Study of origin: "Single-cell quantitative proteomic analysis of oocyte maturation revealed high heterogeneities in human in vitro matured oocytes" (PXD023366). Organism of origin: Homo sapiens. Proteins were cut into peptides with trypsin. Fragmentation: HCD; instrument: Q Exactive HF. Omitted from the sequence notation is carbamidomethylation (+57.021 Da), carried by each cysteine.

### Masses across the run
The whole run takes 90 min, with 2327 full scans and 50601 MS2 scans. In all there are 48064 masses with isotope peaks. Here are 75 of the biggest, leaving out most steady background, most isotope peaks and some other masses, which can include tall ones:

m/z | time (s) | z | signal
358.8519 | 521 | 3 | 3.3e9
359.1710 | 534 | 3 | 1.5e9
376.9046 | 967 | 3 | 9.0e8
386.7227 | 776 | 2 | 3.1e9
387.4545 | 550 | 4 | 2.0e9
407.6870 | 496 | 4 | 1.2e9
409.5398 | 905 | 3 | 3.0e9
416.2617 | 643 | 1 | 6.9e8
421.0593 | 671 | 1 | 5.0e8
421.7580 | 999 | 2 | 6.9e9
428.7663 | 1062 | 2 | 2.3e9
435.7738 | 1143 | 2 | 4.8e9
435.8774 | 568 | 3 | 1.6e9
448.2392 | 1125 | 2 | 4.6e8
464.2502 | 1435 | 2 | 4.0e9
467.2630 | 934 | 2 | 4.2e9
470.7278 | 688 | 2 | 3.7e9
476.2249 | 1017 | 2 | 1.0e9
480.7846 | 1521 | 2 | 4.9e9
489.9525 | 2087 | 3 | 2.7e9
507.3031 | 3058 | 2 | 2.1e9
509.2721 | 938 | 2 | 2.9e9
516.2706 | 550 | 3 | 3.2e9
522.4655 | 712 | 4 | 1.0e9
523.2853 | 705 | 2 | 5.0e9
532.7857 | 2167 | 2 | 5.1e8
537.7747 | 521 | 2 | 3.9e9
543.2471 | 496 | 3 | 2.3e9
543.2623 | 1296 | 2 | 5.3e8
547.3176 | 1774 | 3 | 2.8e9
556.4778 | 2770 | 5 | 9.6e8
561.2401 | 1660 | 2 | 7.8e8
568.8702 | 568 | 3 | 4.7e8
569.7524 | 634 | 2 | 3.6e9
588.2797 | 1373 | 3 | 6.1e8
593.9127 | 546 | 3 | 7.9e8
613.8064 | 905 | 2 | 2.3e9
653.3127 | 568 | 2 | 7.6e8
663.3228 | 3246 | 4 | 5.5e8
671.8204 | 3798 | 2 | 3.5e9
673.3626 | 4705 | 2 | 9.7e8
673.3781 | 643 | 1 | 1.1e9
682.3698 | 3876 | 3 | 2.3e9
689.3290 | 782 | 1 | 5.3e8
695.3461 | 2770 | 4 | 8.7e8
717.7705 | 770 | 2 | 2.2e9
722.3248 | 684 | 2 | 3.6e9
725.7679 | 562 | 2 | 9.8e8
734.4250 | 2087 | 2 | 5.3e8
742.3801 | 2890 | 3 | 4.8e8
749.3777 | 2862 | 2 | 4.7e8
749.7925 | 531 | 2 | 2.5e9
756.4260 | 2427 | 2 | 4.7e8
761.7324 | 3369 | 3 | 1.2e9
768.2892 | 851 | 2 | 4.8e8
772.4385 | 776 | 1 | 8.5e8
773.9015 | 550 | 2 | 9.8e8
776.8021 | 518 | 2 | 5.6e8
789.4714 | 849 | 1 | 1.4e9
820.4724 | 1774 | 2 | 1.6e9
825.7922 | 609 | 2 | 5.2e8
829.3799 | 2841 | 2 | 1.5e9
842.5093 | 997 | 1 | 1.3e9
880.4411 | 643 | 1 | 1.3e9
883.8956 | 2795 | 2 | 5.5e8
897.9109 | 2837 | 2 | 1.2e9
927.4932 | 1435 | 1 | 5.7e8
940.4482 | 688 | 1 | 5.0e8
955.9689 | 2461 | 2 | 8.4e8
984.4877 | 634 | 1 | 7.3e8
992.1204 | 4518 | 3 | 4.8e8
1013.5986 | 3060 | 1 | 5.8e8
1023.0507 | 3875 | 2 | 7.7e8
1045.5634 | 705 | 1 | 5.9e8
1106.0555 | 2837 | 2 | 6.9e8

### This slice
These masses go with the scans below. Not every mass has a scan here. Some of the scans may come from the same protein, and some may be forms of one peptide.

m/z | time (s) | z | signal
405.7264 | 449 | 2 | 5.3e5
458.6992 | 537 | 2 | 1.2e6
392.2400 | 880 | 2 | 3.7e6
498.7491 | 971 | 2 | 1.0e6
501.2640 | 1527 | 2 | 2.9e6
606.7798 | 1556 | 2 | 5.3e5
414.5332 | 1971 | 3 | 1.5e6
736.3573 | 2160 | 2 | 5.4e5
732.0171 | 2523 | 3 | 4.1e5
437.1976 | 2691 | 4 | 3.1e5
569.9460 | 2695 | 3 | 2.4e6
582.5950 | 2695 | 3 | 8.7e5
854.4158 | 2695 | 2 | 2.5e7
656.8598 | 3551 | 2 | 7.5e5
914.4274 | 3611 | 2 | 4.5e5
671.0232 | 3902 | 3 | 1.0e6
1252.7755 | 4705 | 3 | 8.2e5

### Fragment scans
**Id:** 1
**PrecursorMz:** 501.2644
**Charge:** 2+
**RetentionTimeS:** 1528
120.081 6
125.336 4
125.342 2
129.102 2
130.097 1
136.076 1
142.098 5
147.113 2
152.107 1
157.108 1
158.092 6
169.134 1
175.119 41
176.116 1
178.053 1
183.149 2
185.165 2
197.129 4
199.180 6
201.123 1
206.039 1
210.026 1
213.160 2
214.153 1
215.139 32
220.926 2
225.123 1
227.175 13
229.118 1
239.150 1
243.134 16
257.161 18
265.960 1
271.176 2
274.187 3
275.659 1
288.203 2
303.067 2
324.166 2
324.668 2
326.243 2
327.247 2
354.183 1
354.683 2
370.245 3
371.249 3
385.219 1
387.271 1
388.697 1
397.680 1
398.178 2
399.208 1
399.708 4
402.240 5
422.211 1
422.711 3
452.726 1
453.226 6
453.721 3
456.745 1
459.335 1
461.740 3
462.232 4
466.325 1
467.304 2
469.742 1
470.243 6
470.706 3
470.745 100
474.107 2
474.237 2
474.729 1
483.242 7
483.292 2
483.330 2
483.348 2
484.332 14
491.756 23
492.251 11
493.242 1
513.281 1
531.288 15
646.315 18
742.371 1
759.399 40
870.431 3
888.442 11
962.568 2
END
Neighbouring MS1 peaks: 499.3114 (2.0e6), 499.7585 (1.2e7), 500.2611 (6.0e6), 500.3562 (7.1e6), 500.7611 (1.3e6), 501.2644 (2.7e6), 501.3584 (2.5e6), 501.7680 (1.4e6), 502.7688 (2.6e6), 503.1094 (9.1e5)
Peak identities: 157.108 -> y1-18, 158.092 -> y1-17, 175.119 -> y1, 215.139 -> a2, 225.123 -> b2-18, 243.134 -> b2, 271.176 -> y2-17, 288.203 -> y2, 385.219 -> y3-17, 513.281 -> y4-18, 531.288 -> y4, 646.315 -> y5, 742.371 -> y6-17, 759.399 -> y6, 870.431 -> y7-18, 888.442 -> y7
Best match: LELDENLR (confident, 99%)
Source protein: Bisphosphoglycerate mutase (BPGM, P07738)

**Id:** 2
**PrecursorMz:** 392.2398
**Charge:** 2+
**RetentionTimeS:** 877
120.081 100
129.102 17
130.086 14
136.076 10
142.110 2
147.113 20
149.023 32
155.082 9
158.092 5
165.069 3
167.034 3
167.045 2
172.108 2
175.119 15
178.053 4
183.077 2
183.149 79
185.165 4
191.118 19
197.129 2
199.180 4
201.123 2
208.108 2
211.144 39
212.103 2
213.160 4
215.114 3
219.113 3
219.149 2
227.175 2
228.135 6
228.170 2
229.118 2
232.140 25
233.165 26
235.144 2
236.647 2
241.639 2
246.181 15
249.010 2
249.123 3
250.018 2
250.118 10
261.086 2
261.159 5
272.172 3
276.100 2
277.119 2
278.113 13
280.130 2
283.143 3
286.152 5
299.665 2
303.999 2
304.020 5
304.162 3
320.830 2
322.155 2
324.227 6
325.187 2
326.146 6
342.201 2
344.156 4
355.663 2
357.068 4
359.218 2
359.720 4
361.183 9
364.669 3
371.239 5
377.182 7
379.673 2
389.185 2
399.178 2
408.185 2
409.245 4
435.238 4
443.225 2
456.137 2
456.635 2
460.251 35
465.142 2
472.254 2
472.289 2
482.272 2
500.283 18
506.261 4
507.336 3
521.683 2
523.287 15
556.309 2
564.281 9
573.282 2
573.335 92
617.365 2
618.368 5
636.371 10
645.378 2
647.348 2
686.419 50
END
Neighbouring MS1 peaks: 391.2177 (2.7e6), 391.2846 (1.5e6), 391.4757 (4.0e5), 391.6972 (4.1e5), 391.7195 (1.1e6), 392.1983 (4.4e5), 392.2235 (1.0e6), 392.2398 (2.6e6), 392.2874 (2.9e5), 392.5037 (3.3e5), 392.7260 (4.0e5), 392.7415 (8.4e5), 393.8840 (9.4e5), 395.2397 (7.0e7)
Peak identities: 158.092 -> y1-17, 175.119 -> y1, 183.149 -> a2, 185.165 -> LV-28 internal, 199.180 -> LL-28 internal, 201.123 -> VE-28 internal, 211.144 -> b2, 213.160 -> LV internal, 215.114 -> y2-17, 227.175 -> LL internal, 229.118 -> VE internal, 232.140 -> y2, 324.227 -> b3, 342.201 -> LVE internal, 344.156 -> y3-17, 361.183 -> y3, 443.225 -> y4-17, 460.251 -> y4, 556.309 -> y5-17, 573.335 -> y5, 686.419 -> y6
Best match: PLLVEGR (confident, 99%)
Source protein: Protein N-terminal asparagine amidohydrolase (NTAN1, Q96AB6) (or a close relative)

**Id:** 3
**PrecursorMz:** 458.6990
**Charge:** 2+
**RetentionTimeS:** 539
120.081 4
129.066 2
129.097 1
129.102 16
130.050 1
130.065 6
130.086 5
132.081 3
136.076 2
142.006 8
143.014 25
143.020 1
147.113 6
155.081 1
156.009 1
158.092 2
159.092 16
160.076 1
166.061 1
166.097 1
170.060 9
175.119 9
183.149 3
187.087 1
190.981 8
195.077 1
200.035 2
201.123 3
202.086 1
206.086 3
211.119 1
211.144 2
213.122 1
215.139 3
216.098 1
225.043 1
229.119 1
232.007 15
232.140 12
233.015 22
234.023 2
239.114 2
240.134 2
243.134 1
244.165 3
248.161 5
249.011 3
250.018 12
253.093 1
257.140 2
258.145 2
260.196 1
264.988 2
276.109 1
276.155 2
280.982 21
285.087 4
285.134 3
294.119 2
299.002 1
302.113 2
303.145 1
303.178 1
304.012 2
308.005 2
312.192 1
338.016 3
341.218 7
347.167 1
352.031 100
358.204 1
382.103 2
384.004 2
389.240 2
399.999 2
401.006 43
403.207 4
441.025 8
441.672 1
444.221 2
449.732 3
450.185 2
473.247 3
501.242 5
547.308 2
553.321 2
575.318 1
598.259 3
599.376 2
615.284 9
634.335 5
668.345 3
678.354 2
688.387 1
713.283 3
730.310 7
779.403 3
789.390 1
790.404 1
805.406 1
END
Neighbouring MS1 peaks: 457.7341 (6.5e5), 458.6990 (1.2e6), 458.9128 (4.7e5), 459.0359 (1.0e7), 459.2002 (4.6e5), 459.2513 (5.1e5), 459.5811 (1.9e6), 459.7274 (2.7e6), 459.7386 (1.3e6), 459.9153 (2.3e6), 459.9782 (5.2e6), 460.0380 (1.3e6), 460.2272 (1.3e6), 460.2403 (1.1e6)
Peak identities: 158.092 -> y1-17, 159.092 -> Imm-W, 175.119 -> y1, 232.140 -> y2, 302.113 -> b2, 347.167 -> y3, 444.221 -> y4, 450.185 -> prec-17^2+, 501.242 -> y5, 598.259 -> y6-17, 615.284 -> y6, 713.283 -> y7-17, 730.310 -> y7
Best match: WDNGPDGR (fairly confident, 90%)
Source protein: Tubulin--tyrosine ligase-like protein 12 (TTLL12, Q14166)

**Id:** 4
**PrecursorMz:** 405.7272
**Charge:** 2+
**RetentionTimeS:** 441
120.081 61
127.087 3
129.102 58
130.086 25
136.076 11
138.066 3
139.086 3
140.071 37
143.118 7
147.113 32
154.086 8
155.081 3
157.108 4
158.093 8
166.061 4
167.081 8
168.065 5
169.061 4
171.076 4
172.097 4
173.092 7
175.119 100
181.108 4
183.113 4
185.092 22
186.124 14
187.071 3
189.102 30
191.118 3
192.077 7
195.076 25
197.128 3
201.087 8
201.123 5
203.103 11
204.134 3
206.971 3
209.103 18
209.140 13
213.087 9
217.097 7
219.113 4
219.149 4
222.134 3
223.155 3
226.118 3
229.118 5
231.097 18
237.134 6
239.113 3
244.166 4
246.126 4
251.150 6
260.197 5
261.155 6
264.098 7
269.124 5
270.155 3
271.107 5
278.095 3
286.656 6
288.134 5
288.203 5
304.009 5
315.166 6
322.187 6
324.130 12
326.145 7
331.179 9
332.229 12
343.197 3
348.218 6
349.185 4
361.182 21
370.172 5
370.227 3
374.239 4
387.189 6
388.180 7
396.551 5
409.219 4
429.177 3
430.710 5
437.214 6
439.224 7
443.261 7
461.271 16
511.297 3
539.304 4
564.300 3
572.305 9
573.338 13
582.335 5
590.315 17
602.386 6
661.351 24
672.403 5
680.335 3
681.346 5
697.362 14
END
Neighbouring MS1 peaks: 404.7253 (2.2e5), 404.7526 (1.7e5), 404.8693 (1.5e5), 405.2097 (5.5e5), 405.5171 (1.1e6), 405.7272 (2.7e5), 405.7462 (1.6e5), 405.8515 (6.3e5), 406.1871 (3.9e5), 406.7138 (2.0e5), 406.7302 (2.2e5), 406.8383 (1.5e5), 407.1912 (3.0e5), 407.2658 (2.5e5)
Peak identities: 129.102 -> y1-18, 130.086 -> y1-17, 147.113 -> y1, 201.123 -> a2, 219.113 -> b4^2+, 229.118 -> b2, 261.155 -> y2, 349.185 -> y6^2+, 374.239 -> y3, 409.219 -> a4, 437.214 -> b4, 511.297 -> y4, 582.335 -> y5, 680.335 -> y6-17, 697.362 -> y6
Best match: IDAHLNK (fairly confident, 90%)
Source protein: Ubiquitin-like modifier-activating enzyme 6 (UBA6, A0AVT1)

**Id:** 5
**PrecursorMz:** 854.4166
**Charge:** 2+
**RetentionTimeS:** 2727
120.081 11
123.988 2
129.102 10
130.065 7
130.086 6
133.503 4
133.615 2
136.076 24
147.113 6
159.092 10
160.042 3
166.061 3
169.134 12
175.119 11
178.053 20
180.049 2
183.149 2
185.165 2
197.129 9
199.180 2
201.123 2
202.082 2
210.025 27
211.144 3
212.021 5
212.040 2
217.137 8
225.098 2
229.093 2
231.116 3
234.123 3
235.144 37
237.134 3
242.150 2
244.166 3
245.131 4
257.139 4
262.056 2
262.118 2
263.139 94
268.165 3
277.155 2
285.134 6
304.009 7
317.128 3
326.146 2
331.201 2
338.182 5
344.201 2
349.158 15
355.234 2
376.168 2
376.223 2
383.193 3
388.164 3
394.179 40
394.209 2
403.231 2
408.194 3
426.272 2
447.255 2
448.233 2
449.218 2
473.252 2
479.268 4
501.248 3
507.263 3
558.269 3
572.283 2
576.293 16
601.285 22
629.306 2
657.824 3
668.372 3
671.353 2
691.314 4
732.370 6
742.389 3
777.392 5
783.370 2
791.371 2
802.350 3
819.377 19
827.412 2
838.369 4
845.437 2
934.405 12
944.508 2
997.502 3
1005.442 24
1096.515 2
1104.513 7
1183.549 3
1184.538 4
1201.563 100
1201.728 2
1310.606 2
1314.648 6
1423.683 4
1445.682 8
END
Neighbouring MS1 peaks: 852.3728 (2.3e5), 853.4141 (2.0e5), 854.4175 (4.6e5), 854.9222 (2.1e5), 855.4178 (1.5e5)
Peak identities: 136.076 -> Imm-Y, 169.134 -> PV-28 internal, 175.119 -> y1, 183.149 -> LP-28 internal, 197.129 -> PV internal, 211.144 -> LP internal, 231.116 -> VM internal, 235.144 -> a2, 245.131 -> b2-18, 263.139 -> b2, 268.165 -> PVA internal, 344.201 -> VML internal, 376.168 -> b3-18, 383.193 -> PVAD internal, 394.179 -> b3, 448.233 -> y3, 479.268 -> a4, 507.263 -> b4, 576.293 -> y4, 601.285 -> y10^2+, 657.824 -> y11^2+, 691.314 -> y5, 802.350 -> y6-17, 819.377 -> y6, 934.405 -> y7, 1005.442 -> y8, 1104.513 -> y9, 1183.549 -> y10-18, 1184.538 -> y10-17, 1201.563 -> y10, 1314.648 -> y11, 1445.682 -> y12
Best match: YVMLPVADQDQCIR (confident, 99%)
Source protein: Haptoglobin (HP, P00738)

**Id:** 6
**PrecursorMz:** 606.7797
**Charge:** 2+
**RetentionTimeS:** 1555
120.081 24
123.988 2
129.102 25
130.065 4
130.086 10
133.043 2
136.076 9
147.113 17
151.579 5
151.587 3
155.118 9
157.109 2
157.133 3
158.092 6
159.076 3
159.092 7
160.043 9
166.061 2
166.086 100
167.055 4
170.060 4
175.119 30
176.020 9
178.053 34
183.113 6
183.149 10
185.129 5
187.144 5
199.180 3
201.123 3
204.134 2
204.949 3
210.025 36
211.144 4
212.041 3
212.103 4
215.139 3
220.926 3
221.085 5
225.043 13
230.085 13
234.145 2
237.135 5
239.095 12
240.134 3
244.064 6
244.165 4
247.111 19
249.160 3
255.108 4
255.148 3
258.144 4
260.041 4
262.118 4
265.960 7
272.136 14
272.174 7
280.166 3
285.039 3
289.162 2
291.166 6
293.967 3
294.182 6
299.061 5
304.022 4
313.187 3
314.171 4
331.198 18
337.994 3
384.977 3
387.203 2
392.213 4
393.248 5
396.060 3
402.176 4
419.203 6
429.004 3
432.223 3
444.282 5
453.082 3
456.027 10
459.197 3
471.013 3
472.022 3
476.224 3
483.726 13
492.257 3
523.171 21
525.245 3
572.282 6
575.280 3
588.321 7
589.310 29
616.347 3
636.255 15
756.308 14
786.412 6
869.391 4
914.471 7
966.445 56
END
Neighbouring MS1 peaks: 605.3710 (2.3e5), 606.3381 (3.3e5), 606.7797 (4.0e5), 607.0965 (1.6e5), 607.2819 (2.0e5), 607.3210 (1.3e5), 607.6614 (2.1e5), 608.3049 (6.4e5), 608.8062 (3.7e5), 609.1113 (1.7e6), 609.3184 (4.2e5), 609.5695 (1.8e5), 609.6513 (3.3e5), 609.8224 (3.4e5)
Peak identities: 129.102 -> y1-18, 130.086 -> y1-17, 133.043 -> Imm-C(cam), 147.113 -> y1, 234.145 -> y2, 240.134 -> b2-18, 258.144 -> b2, 459.197 -> b4-17, 476.224 -> b4, 572.282 -> b5-17, 589.310 -> b5
Best match: KEM(+15.99)AINDCSK selected as M+1 (doubtful, 35%)
Source protein: Tetratricopeptide repeat protein 1 (TTC1, Q99614), if the peptide is right

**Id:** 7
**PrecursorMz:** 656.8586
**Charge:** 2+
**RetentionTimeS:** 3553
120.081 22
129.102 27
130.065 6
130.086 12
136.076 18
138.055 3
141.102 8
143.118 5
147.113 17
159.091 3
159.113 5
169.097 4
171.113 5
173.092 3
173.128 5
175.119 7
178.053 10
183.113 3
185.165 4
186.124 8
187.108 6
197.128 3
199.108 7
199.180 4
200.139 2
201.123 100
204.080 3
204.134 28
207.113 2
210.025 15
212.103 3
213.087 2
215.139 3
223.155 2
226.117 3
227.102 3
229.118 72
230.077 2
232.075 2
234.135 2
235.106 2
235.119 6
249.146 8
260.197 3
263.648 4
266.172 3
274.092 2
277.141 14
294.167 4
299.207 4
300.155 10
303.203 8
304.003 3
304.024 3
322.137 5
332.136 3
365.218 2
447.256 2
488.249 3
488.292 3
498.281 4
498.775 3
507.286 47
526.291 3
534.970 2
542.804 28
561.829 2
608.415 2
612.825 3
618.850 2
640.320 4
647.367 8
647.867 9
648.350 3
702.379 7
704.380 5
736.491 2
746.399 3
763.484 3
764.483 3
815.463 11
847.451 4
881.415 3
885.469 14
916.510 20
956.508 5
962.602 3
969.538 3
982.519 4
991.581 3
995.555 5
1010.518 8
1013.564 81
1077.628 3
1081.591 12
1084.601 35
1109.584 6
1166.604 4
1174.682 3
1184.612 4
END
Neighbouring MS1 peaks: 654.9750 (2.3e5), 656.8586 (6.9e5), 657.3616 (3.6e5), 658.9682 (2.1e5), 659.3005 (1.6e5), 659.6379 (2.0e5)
Peak identities: nothing assigned
Best match: no confident match

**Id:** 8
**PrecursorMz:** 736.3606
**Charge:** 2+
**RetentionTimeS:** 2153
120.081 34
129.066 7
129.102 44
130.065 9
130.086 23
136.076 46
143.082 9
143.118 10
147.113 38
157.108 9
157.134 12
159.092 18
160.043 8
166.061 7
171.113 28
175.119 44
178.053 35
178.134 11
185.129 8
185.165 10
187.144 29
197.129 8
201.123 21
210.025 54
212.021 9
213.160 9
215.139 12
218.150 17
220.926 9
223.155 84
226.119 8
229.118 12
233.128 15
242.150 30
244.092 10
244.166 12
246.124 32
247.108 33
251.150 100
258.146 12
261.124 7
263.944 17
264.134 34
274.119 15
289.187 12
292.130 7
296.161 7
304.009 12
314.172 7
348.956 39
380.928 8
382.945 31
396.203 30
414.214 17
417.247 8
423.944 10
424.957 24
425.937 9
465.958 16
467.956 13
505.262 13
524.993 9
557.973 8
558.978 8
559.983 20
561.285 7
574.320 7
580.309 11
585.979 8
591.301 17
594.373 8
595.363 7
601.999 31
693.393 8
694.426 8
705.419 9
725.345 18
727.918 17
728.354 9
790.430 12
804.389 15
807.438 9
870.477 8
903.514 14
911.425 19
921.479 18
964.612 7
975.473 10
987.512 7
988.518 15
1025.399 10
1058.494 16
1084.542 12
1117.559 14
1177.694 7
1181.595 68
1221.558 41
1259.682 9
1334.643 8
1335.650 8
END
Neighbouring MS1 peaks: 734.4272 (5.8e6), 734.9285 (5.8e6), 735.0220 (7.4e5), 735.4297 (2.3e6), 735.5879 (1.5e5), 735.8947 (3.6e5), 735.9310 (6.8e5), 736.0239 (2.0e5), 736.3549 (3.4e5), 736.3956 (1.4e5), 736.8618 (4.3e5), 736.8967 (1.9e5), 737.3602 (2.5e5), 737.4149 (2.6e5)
Peak identities: 120.081 -> Imm-F, 129.102 -> y1-18, 130.086 -> y1-17, 136.076 -> Imm-Y, 147.113 -> y1, 159.092 -> Imm-W, 201.123 -> y2-17, 218.150 -> y2, 223.155 -> a2, 251.150 -> b2, 289.187 -> y3, 396.203 -> b3-18, 414.214 -> b3, 505.262 -> y5, 561.285 -> b4, 725.345 -> y7, 804.389 -> b6, 911.425 -> y8, 1058.494 -> y9, 1221.558 -> y10, 1334.643 -> y11, 1335.650 -> y11 M+1
Best match: HLYFWGYSEAAK (fairly confident, 90%)
Source protein: Microsomal glutathione S-transferase 2 (MGST2, Q99735)

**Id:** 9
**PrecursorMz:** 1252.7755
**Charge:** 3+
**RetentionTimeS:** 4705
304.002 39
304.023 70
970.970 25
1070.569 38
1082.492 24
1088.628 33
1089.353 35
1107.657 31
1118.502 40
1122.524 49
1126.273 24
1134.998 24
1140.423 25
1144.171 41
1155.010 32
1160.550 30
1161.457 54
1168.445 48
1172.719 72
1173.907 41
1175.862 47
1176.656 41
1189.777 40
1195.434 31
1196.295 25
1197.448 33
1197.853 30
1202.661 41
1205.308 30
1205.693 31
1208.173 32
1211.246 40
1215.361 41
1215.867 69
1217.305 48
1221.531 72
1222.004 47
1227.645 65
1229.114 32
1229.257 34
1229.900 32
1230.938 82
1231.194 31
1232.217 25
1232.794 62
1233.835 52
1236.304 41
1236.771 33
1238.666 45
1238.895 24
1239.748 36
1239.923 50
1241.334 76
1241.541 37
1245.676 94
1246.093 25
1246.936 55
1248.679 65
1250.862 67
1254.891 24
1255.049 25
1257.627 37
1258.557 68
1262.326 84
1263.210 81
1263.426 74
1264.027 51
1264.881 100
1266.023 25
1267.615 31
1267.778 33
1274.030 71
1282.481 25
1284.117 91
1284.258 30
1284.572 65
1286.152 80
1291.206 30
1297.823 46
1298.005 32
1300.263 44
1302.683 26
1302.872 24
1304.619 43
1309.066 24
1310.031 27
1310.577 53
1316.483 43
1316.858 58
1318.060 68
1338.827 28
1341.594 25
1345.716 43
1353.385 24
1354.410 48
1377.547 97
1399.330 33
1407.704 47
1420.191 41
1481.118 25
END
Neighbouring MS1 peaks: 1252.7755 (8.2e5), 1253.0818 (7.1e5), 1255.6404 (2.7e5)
Peak identities: nothing assigned
Best match: not identified

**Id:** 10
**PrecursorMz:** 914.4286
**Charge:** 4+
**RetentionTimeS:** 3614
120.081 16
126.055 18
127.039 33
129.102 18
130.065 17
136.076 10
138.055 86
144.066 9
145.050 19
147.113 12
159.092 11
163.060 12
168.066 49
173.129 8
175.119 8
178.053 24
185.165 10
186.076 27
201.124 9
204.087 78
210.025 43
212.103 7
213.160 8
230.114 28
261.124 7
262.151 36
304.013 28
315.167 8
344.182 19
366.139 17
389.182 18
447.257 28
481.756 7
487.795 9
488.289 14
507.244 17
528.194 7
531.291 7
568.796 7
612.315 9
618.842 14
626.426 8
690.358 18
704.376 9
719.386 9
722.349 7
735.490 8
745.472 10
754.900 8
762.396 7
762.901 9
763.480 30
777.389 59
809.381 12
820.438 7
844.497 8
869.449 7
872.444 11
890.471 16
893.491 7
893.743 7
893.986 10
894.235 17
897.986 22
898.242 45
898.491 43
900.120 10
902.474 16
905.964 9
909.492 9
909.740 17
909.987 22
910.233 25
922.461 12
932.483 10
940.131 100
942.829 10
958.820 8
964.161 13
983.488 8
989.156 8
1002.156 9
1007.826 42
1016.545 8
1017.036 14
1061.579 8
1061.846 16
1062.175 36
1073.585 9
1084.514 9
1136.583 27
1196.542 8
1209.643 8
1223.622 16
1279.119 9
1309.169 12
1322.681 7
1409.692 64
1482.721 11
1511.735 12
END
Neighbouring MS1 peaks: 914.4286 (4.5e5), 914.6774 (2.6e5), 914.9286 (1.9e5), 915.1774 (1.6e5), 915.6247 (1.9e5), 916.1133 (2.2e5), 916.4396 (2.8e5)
Peak identities: 120.081 -> Imm-F, 138.055 -> oxonium HexNAc fragment, 144.066 -> oxonium HexNAc fragment, 168.066 -> oxonium HexNAc-2H2O, 175.119 -> y1, 186.076 -> oxonium HexNAc-H2O, 204.087 -> oxonium HexNAc, 262.151 -> y2, 366.139 -> oxonium HexHexNAc, 528.194 -> oxonium Hex2HexNAc, 531.291 -> b10^2+, 719.386 -> b7, 762.396 -> b14^2+, 762.901 -> b14^2+ M+1, 820.438 -> b8, 872.444 -> Y0^3+, 940.131 -> Y1^3+, 1007.826 -> Y2^3+, 1061.579 -> b10, 1061.846 -> Y3^3+, 1062.175 -> Y3^3+ M+1, 1409.692 -> Y1^2+, 1482.721 -> Y1+Fuc^2+
Best match: VPRPGPDTLQFTVDVFHFAN(+1038.38)DSR selected as M+1 (fairly confident, 90%)
Source protein: Zona pellucida sperm-binding protein 3 (ZP3, P21754) (or a close relative)

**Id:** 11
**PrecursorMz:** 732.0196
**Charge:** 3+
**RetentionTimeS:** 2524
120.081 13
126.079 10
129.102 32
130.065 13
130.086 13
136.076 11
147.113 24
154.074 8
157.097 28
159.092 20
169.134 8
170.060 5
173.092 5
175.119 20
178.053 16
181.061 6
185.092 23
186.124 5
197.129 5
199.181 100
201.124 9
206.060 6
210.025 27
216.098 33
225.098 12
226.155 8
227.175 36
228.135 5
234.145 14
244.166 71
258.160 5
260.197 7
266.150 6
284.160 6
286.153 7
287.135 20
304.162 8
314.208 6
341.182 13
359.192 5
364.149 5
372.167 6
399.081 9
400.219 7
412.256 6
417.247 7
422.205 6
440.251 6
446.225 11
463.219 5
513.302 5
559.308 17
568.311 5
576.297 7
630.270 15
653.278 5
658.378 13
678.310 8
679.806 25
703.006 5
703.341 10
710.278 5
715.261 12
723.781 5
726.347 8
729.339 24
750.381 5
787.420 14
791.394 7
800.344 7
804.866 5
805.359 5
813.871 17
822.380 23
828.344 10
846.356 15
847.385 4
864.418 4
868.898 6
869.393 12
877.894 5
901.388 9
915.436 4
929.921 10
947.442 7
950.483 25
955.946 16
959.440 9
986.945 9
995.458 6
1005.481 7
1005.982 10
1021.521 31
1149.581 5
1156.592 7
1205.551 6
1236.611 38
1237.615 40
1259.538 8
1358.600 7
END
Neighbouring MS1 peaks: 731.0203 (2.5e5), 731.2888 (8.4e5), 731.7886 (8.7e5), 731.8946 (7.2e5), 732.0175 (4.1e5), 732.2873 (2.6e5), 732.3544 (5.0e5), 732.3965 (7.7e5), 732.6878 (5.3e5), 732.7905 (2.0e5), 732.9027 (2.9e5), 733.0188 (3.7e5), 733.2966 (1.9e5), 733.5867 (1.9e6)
Peak identities: 120.081 -> Imm-F, 129.102 -> y1-18, 130.086 -> y1-17, 147.113 -> y1, 157.097 -> a2, 185.092 -> b2, 234.145 -> y2, 266.150 -> b3-18, 284.160 -> b3, 341.182 -> b4, 412.256 -> a5, 422.205 -> y4, 440.251 -> b5, 568.311 -> b6, 653.278 -> y6, 703.006 -> y19^3+, 703.341 -> y19^3+ M+1, 726.347 -> prec-17^3+, 800.344 -> y7, 804.866 -> y14-18^2+, 805.359 -> y14-17^2+, 813.871 -> y14^2+, 868.898 -> y15-18^2+, 869.393 -> y15-17^2+, 877.894 -> y15^2+, 901.388 -> y8, 915.436 -> b17^2+, 947.442 -> y17-17^2+, 955.946 -> y17^2+, 1005.481 -> y18^2+, 1005.982 -> y18^2+ M+1, 1156.592 -> b11
Best match: SPVGVQPILNEHTFCAGMSK plus a sodium ion in place of a proton (+21.982 Da), site not determined (fairly confident, 90%)
Source protein: Haptoglobin (HP, P00738)

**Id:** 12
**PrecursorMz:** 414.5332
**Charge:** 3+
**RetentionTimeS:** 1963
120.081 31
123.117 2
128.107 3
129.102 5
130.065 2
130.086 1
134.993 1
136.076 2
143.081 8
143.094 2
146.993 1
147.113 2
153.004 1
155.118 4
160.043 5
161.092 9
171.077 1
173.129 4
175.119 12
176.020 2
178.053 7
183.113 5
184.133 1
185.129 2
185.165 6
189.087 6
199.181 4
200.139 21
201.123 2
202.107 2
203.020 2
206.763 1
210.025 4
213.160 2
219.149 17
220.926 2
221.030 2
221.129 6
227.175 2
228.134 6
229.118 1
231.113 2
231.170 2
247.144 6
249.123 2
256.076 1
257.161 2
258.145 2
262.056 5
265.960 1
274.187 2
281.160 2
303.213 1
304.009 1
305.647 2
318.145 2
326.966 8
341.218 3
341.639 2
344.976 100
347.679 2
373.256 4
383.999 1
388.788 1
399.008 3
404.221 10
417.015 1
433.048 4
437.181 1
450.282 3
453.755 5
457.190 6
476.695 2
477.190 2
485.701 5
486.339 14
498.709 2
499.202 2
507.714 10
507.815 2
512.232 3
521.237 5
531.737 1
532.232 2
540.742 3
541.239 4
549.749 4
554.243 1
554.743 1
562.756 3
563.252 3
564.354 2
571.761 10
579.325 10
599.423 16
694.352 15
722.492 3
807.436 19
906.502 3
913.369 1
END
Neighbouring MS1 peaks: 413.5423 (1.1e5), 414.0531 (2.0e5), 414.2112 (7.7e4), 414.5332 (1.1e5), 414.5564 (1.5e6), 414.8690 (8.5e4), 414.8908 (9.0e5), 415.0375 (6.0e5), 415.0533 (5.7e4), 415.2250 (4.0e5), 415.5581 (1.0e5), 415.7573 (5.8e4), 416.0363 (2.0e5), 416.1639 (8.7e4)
Peak identities: 129.102 -> y1-18, 130.086 -> y1-17, 147.113 -> y1, 173.129 -> a2, 183.113 -> b2-18, 201.123 -> b2, 257.161 -> y2-18, 258.145 -> y2-17, 512.232 -> y8-18^2+, 521.237 -> y8^2+, 562.756 -> y9-18^2+, 563.252 -> y9-17^2+, 571.761 -> y9^2+
Best match: VTSIQDWVQK, carrying a calcium ion in place of two protons (+37.947 Da) at an undetermined site (doubtful, 25%)
Source protein: Haptoglobin (HP, P00738), if the peptide is right

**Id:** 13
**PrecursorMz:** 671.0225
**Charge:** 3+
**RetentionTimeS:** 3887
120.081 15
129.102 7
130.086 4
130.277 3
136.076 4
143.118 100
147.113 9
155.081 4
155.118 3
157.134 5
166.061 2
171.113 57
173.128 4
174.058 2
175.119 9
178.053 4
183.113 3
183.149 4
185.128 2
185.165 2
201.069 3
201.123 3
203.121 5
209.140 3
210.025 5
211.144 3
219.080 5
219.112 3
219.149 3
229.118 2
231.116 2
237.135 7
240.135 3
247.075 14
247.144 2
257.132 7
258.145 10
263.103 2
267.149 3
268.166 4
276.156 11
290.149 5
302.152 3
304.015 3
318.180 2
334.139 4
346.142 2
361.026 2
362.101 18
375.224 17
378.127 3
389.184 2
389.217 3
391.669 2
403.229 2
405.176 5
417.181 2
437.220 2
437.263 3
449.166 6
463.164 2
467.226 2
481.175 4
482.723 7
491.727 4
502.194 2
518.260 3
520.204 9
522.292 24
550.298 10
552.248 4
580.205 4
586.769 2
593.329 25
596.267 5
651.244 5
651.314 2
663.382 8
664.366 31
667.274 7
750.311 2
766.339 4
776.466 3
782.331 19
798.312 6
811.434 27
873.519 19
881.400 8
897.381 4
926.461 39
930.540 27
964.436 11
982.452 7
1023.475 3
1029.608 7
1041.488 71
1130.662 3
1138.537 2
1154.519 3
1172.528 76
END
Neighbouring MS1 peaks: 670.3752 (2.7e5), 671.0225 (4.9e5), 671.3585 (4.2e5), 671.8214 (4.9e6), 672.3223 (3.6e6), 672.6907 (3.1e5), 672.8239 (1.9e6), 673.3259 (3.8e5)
Peak identities: 120.081 -> Imm-F, 175.119 -> y1, 209.140 -> a2, 237.135 -> b2, 240.135 -> TVG-18 internal, 258.145 -> TVG internal, 268.166 -> GPL internal, 290.149 -> y2, 391.669 -> b7^2+, 403.229 -> y3, 437.263 -> y7^2+, 467.226 -> b4, 482.723 -> b9-18^2+, 491.727 -> b9^2+, 550.298 -> y4, 596.267 -> b5, 663.382 -> y5, 664.366 -> y12-17^2+, 776.466 -> y6, 782.331 -> b7, 873.519 -> y7, 881.400 -> b8, 930.540 -> y8, 964.436 -> b9-18, 982.452 -> b9, 1029.608 -> y9, 1130.662 -> y10, 1138.537 -> b11
Best match: HVTEEADVTVGPLIFLDR (confident, 99%)
Source protein: Zona pellucida sperm-binding protein 3 (ZP3, P21754)
Looks chimeric with: AVMDDFAAFVEK [z=2] - 147.113 -> y1, 171.113 -> b2, 276.156 -> y2, 302.152 -> b3, 375.224 -> y3, 417.181 -> b4, 522.292 -> y4, 593.329 -> y5, 750.311 -> b7, 811.434 -> y7, 926.461 -> y8, 1041.488 -> y9, 1172.528 -> y10

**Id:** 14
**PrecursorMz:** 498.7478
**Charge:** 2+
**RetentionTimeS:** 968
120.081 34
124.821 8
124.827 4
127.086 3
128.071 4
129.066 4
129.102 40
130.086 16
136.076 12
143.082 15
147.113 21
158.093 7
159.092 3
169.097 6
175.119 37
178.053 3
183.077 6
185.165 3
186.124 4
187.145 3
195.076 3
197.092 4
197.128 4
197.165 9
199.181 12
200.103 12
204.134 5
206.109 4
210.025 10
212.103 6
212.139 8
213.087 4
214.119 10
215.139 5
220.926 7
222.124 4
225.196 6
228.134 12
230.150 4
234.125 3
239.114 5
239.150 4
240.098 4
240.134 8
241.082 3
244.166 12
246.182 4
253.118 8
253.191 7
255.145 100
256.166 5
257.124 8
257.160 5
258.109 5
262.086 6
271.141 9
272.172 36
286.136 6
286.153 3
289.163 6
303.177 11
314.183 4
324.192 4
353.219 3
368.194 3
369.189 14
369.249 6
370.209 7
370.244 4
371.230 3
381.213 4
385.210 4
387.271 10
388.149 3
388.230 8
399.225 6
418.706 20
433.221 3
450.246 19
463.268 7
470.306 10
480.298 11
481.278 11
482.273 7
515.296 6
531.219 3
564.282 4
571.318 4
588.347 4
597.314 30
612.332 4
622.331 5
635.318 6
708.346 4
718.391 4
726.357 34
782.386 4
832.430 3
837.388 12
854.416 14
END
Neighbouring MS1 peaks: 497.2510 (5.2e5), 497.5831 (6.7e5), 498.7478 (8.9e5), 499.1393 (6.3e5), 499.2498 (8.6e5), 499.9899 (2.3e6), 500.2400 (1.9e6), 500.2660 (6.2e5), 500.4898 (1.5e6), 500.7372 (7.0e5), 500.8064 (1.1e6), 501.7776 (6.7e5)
Peak identities: 120.081 -> Imm-F, 143.082 -> b2, 158.093 -> y1-17, 175.119 -> y1, 271.141 -> b3, 286.153 -> y2-17, 303.177 -> y2, 418.706 -> y6-18^2+, 433.221 -> y3-17, 450.246 -> y3, 597.314 -> y4, 708.346 -> y5-18, 726.357 -> y5, 837.388 -> y6-17, 854.416 -> y6
Best match: AAQEFFQR (confident, 99%)
Source protein: Probable arginine--tRNA ligase, mitochondrial (RARS2, Q5T160)

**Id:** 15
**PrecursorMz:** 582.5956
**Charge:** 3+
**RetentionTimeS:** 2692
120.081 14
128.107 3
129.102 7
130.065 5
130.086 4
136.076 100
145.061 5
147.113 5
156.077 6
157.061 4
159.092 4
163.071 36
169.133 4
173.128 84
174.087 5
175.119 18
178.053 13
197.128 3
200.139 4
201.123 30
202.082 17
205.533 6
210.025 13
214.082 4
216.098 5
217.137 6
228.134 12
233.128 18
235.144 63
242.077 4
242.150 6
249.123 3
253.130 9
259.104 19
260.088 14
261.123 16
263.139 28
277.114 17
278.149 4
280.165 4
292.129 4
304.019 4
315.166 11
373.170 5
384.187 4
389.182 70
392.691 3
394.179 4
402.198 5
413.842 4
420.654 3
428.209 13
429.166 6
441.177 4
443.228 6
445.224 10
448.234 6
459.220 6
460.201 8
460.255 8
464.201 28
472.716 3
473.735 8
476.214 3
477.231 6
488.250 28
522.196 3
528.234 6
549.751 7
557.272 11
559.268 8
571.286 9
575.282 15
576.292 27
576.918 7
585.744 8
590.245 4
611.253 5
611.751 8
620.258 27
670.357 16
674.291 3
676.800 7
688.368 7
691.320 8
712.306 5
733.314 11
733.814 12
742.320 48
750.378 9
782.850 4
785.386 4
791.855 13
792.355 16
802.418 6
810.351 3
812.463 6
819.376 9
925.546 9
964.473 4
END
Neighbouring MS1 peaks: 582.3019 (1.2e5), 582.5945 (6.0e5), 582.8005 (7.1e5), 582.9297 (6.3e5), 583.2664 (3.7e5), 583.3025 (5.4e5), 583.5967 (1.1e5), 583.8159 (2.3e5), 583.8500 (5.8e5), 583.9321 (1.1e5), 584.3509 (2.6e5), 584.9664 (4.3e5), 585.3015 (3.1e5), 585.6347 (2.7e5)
Relative to scan 5, this peptide measures about 37.95 Da heavier. Shared peaks include scan 5's b2, b3, y1, y3, y4, y5 and y6. Moved by the same mass, divided by the ion's charge: that scan's y10^2+ to 620.258, y11^2+ to 676.800.
Peak identities: 136.076 -> Imm-Y, 175.119 -> y1, 235.144 -> a2, 263.139 -> b2, 394.179 -> b3, 448.234 -> y3, 522.196 -> y8^2+, 559.268 -> y4-17, 576.292 -> y4, 576.918 -> prec-17^3+, 611.253 -> y10-18^2+, 611.751 -> y10-17^2+, 620.258 -> y10^2+, 674.291 -> y5-17, 676.800 -> y11^2+, 691.320 -> y5, 733.314 -> y12-18^2+, 733.814 -> y12-17^2+, 742.320 -> y12^2+, 782.850 -> y13-18^2+, 791.855 -> y13^2+, 792.355 -> y13^2+ M+1, 819.376 -> y6
Best match: YVMLPVADQDQCIR with a calcium ion in place of two protons (+37.947 Da) (unlocalised) (fairly confident, 90%)
Source protein: Haptoglobin (HP, P00738)

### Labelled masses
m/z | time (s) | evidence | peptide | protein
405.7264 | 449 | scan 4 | IDAHLNK | UBA6
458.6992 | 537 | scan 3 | WDNGPDGR | TTLL12
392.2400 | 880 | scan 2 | PLLVEGR | NTAN1 (or a close relative)
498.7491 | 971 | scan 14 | AAQEFFQR | RARS2
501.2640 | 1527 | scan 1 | LELDENLR | BPGM
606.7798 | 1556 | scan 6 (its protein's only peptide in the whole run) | KEM(+15.99)AINDCSK selected as M+1 (only a guess) | TTC1, if the peptide is right (rests on one peptide)
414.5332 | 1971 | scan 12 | VTSIQDWVQK + a calcium ion in place of two protons (+37.947 Da) (site open) (only a guess) | HP, if the peptide is right
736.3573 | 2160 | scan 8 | HLYFWGYSEAAK | MGST2
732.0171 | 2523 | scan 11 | SPVGVQPILNEHTFCAGMSK with a sodium ion in place of a proton (+21.982 Da); the site is not settled | HP
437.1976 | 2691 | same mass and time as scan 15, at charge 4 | YVMLPVADQDQCIR, carrying a calcium ion in place of two protons (+37.947 Da) at an undetermined site | HP
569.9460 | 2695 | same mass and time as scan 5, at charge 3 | YVMLPVADQDQCIR | HP
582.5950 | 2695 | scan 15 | YVMLPVADQDQCIR with a calcium ion in place of two protons (+37.947 Da) (unlocalised) | HP
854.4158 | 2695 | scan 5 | YVMLPVADQDQCIR | HP
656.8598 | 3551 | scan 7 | unknown | -
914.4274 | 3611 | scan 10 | VPRPGPDTLQFTVDVFHFAN(+1038.38)DSR selected as M+1 | ZP3 (or a close relative)
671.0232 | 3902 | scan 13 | HVTEEADVTVGPLIFLDR | ZP3
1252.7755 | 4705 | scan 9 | unknown | -

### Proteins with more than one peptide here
- Scans 5, 11 and 15: 2 peptides of Haptoglobin (HP, P00738). These scans cover residues 298-311 and 326-345 of its 406 residues. Scan 12 may belong here too.
- Scans 10 and 13: 2 peptides of Zona pellucida sperm-binding protein 3 (ZP3, P21754). These scans cover residues 253-275 and 353-370 of its 424 residues. 1 of the peptides could also come from a close relative.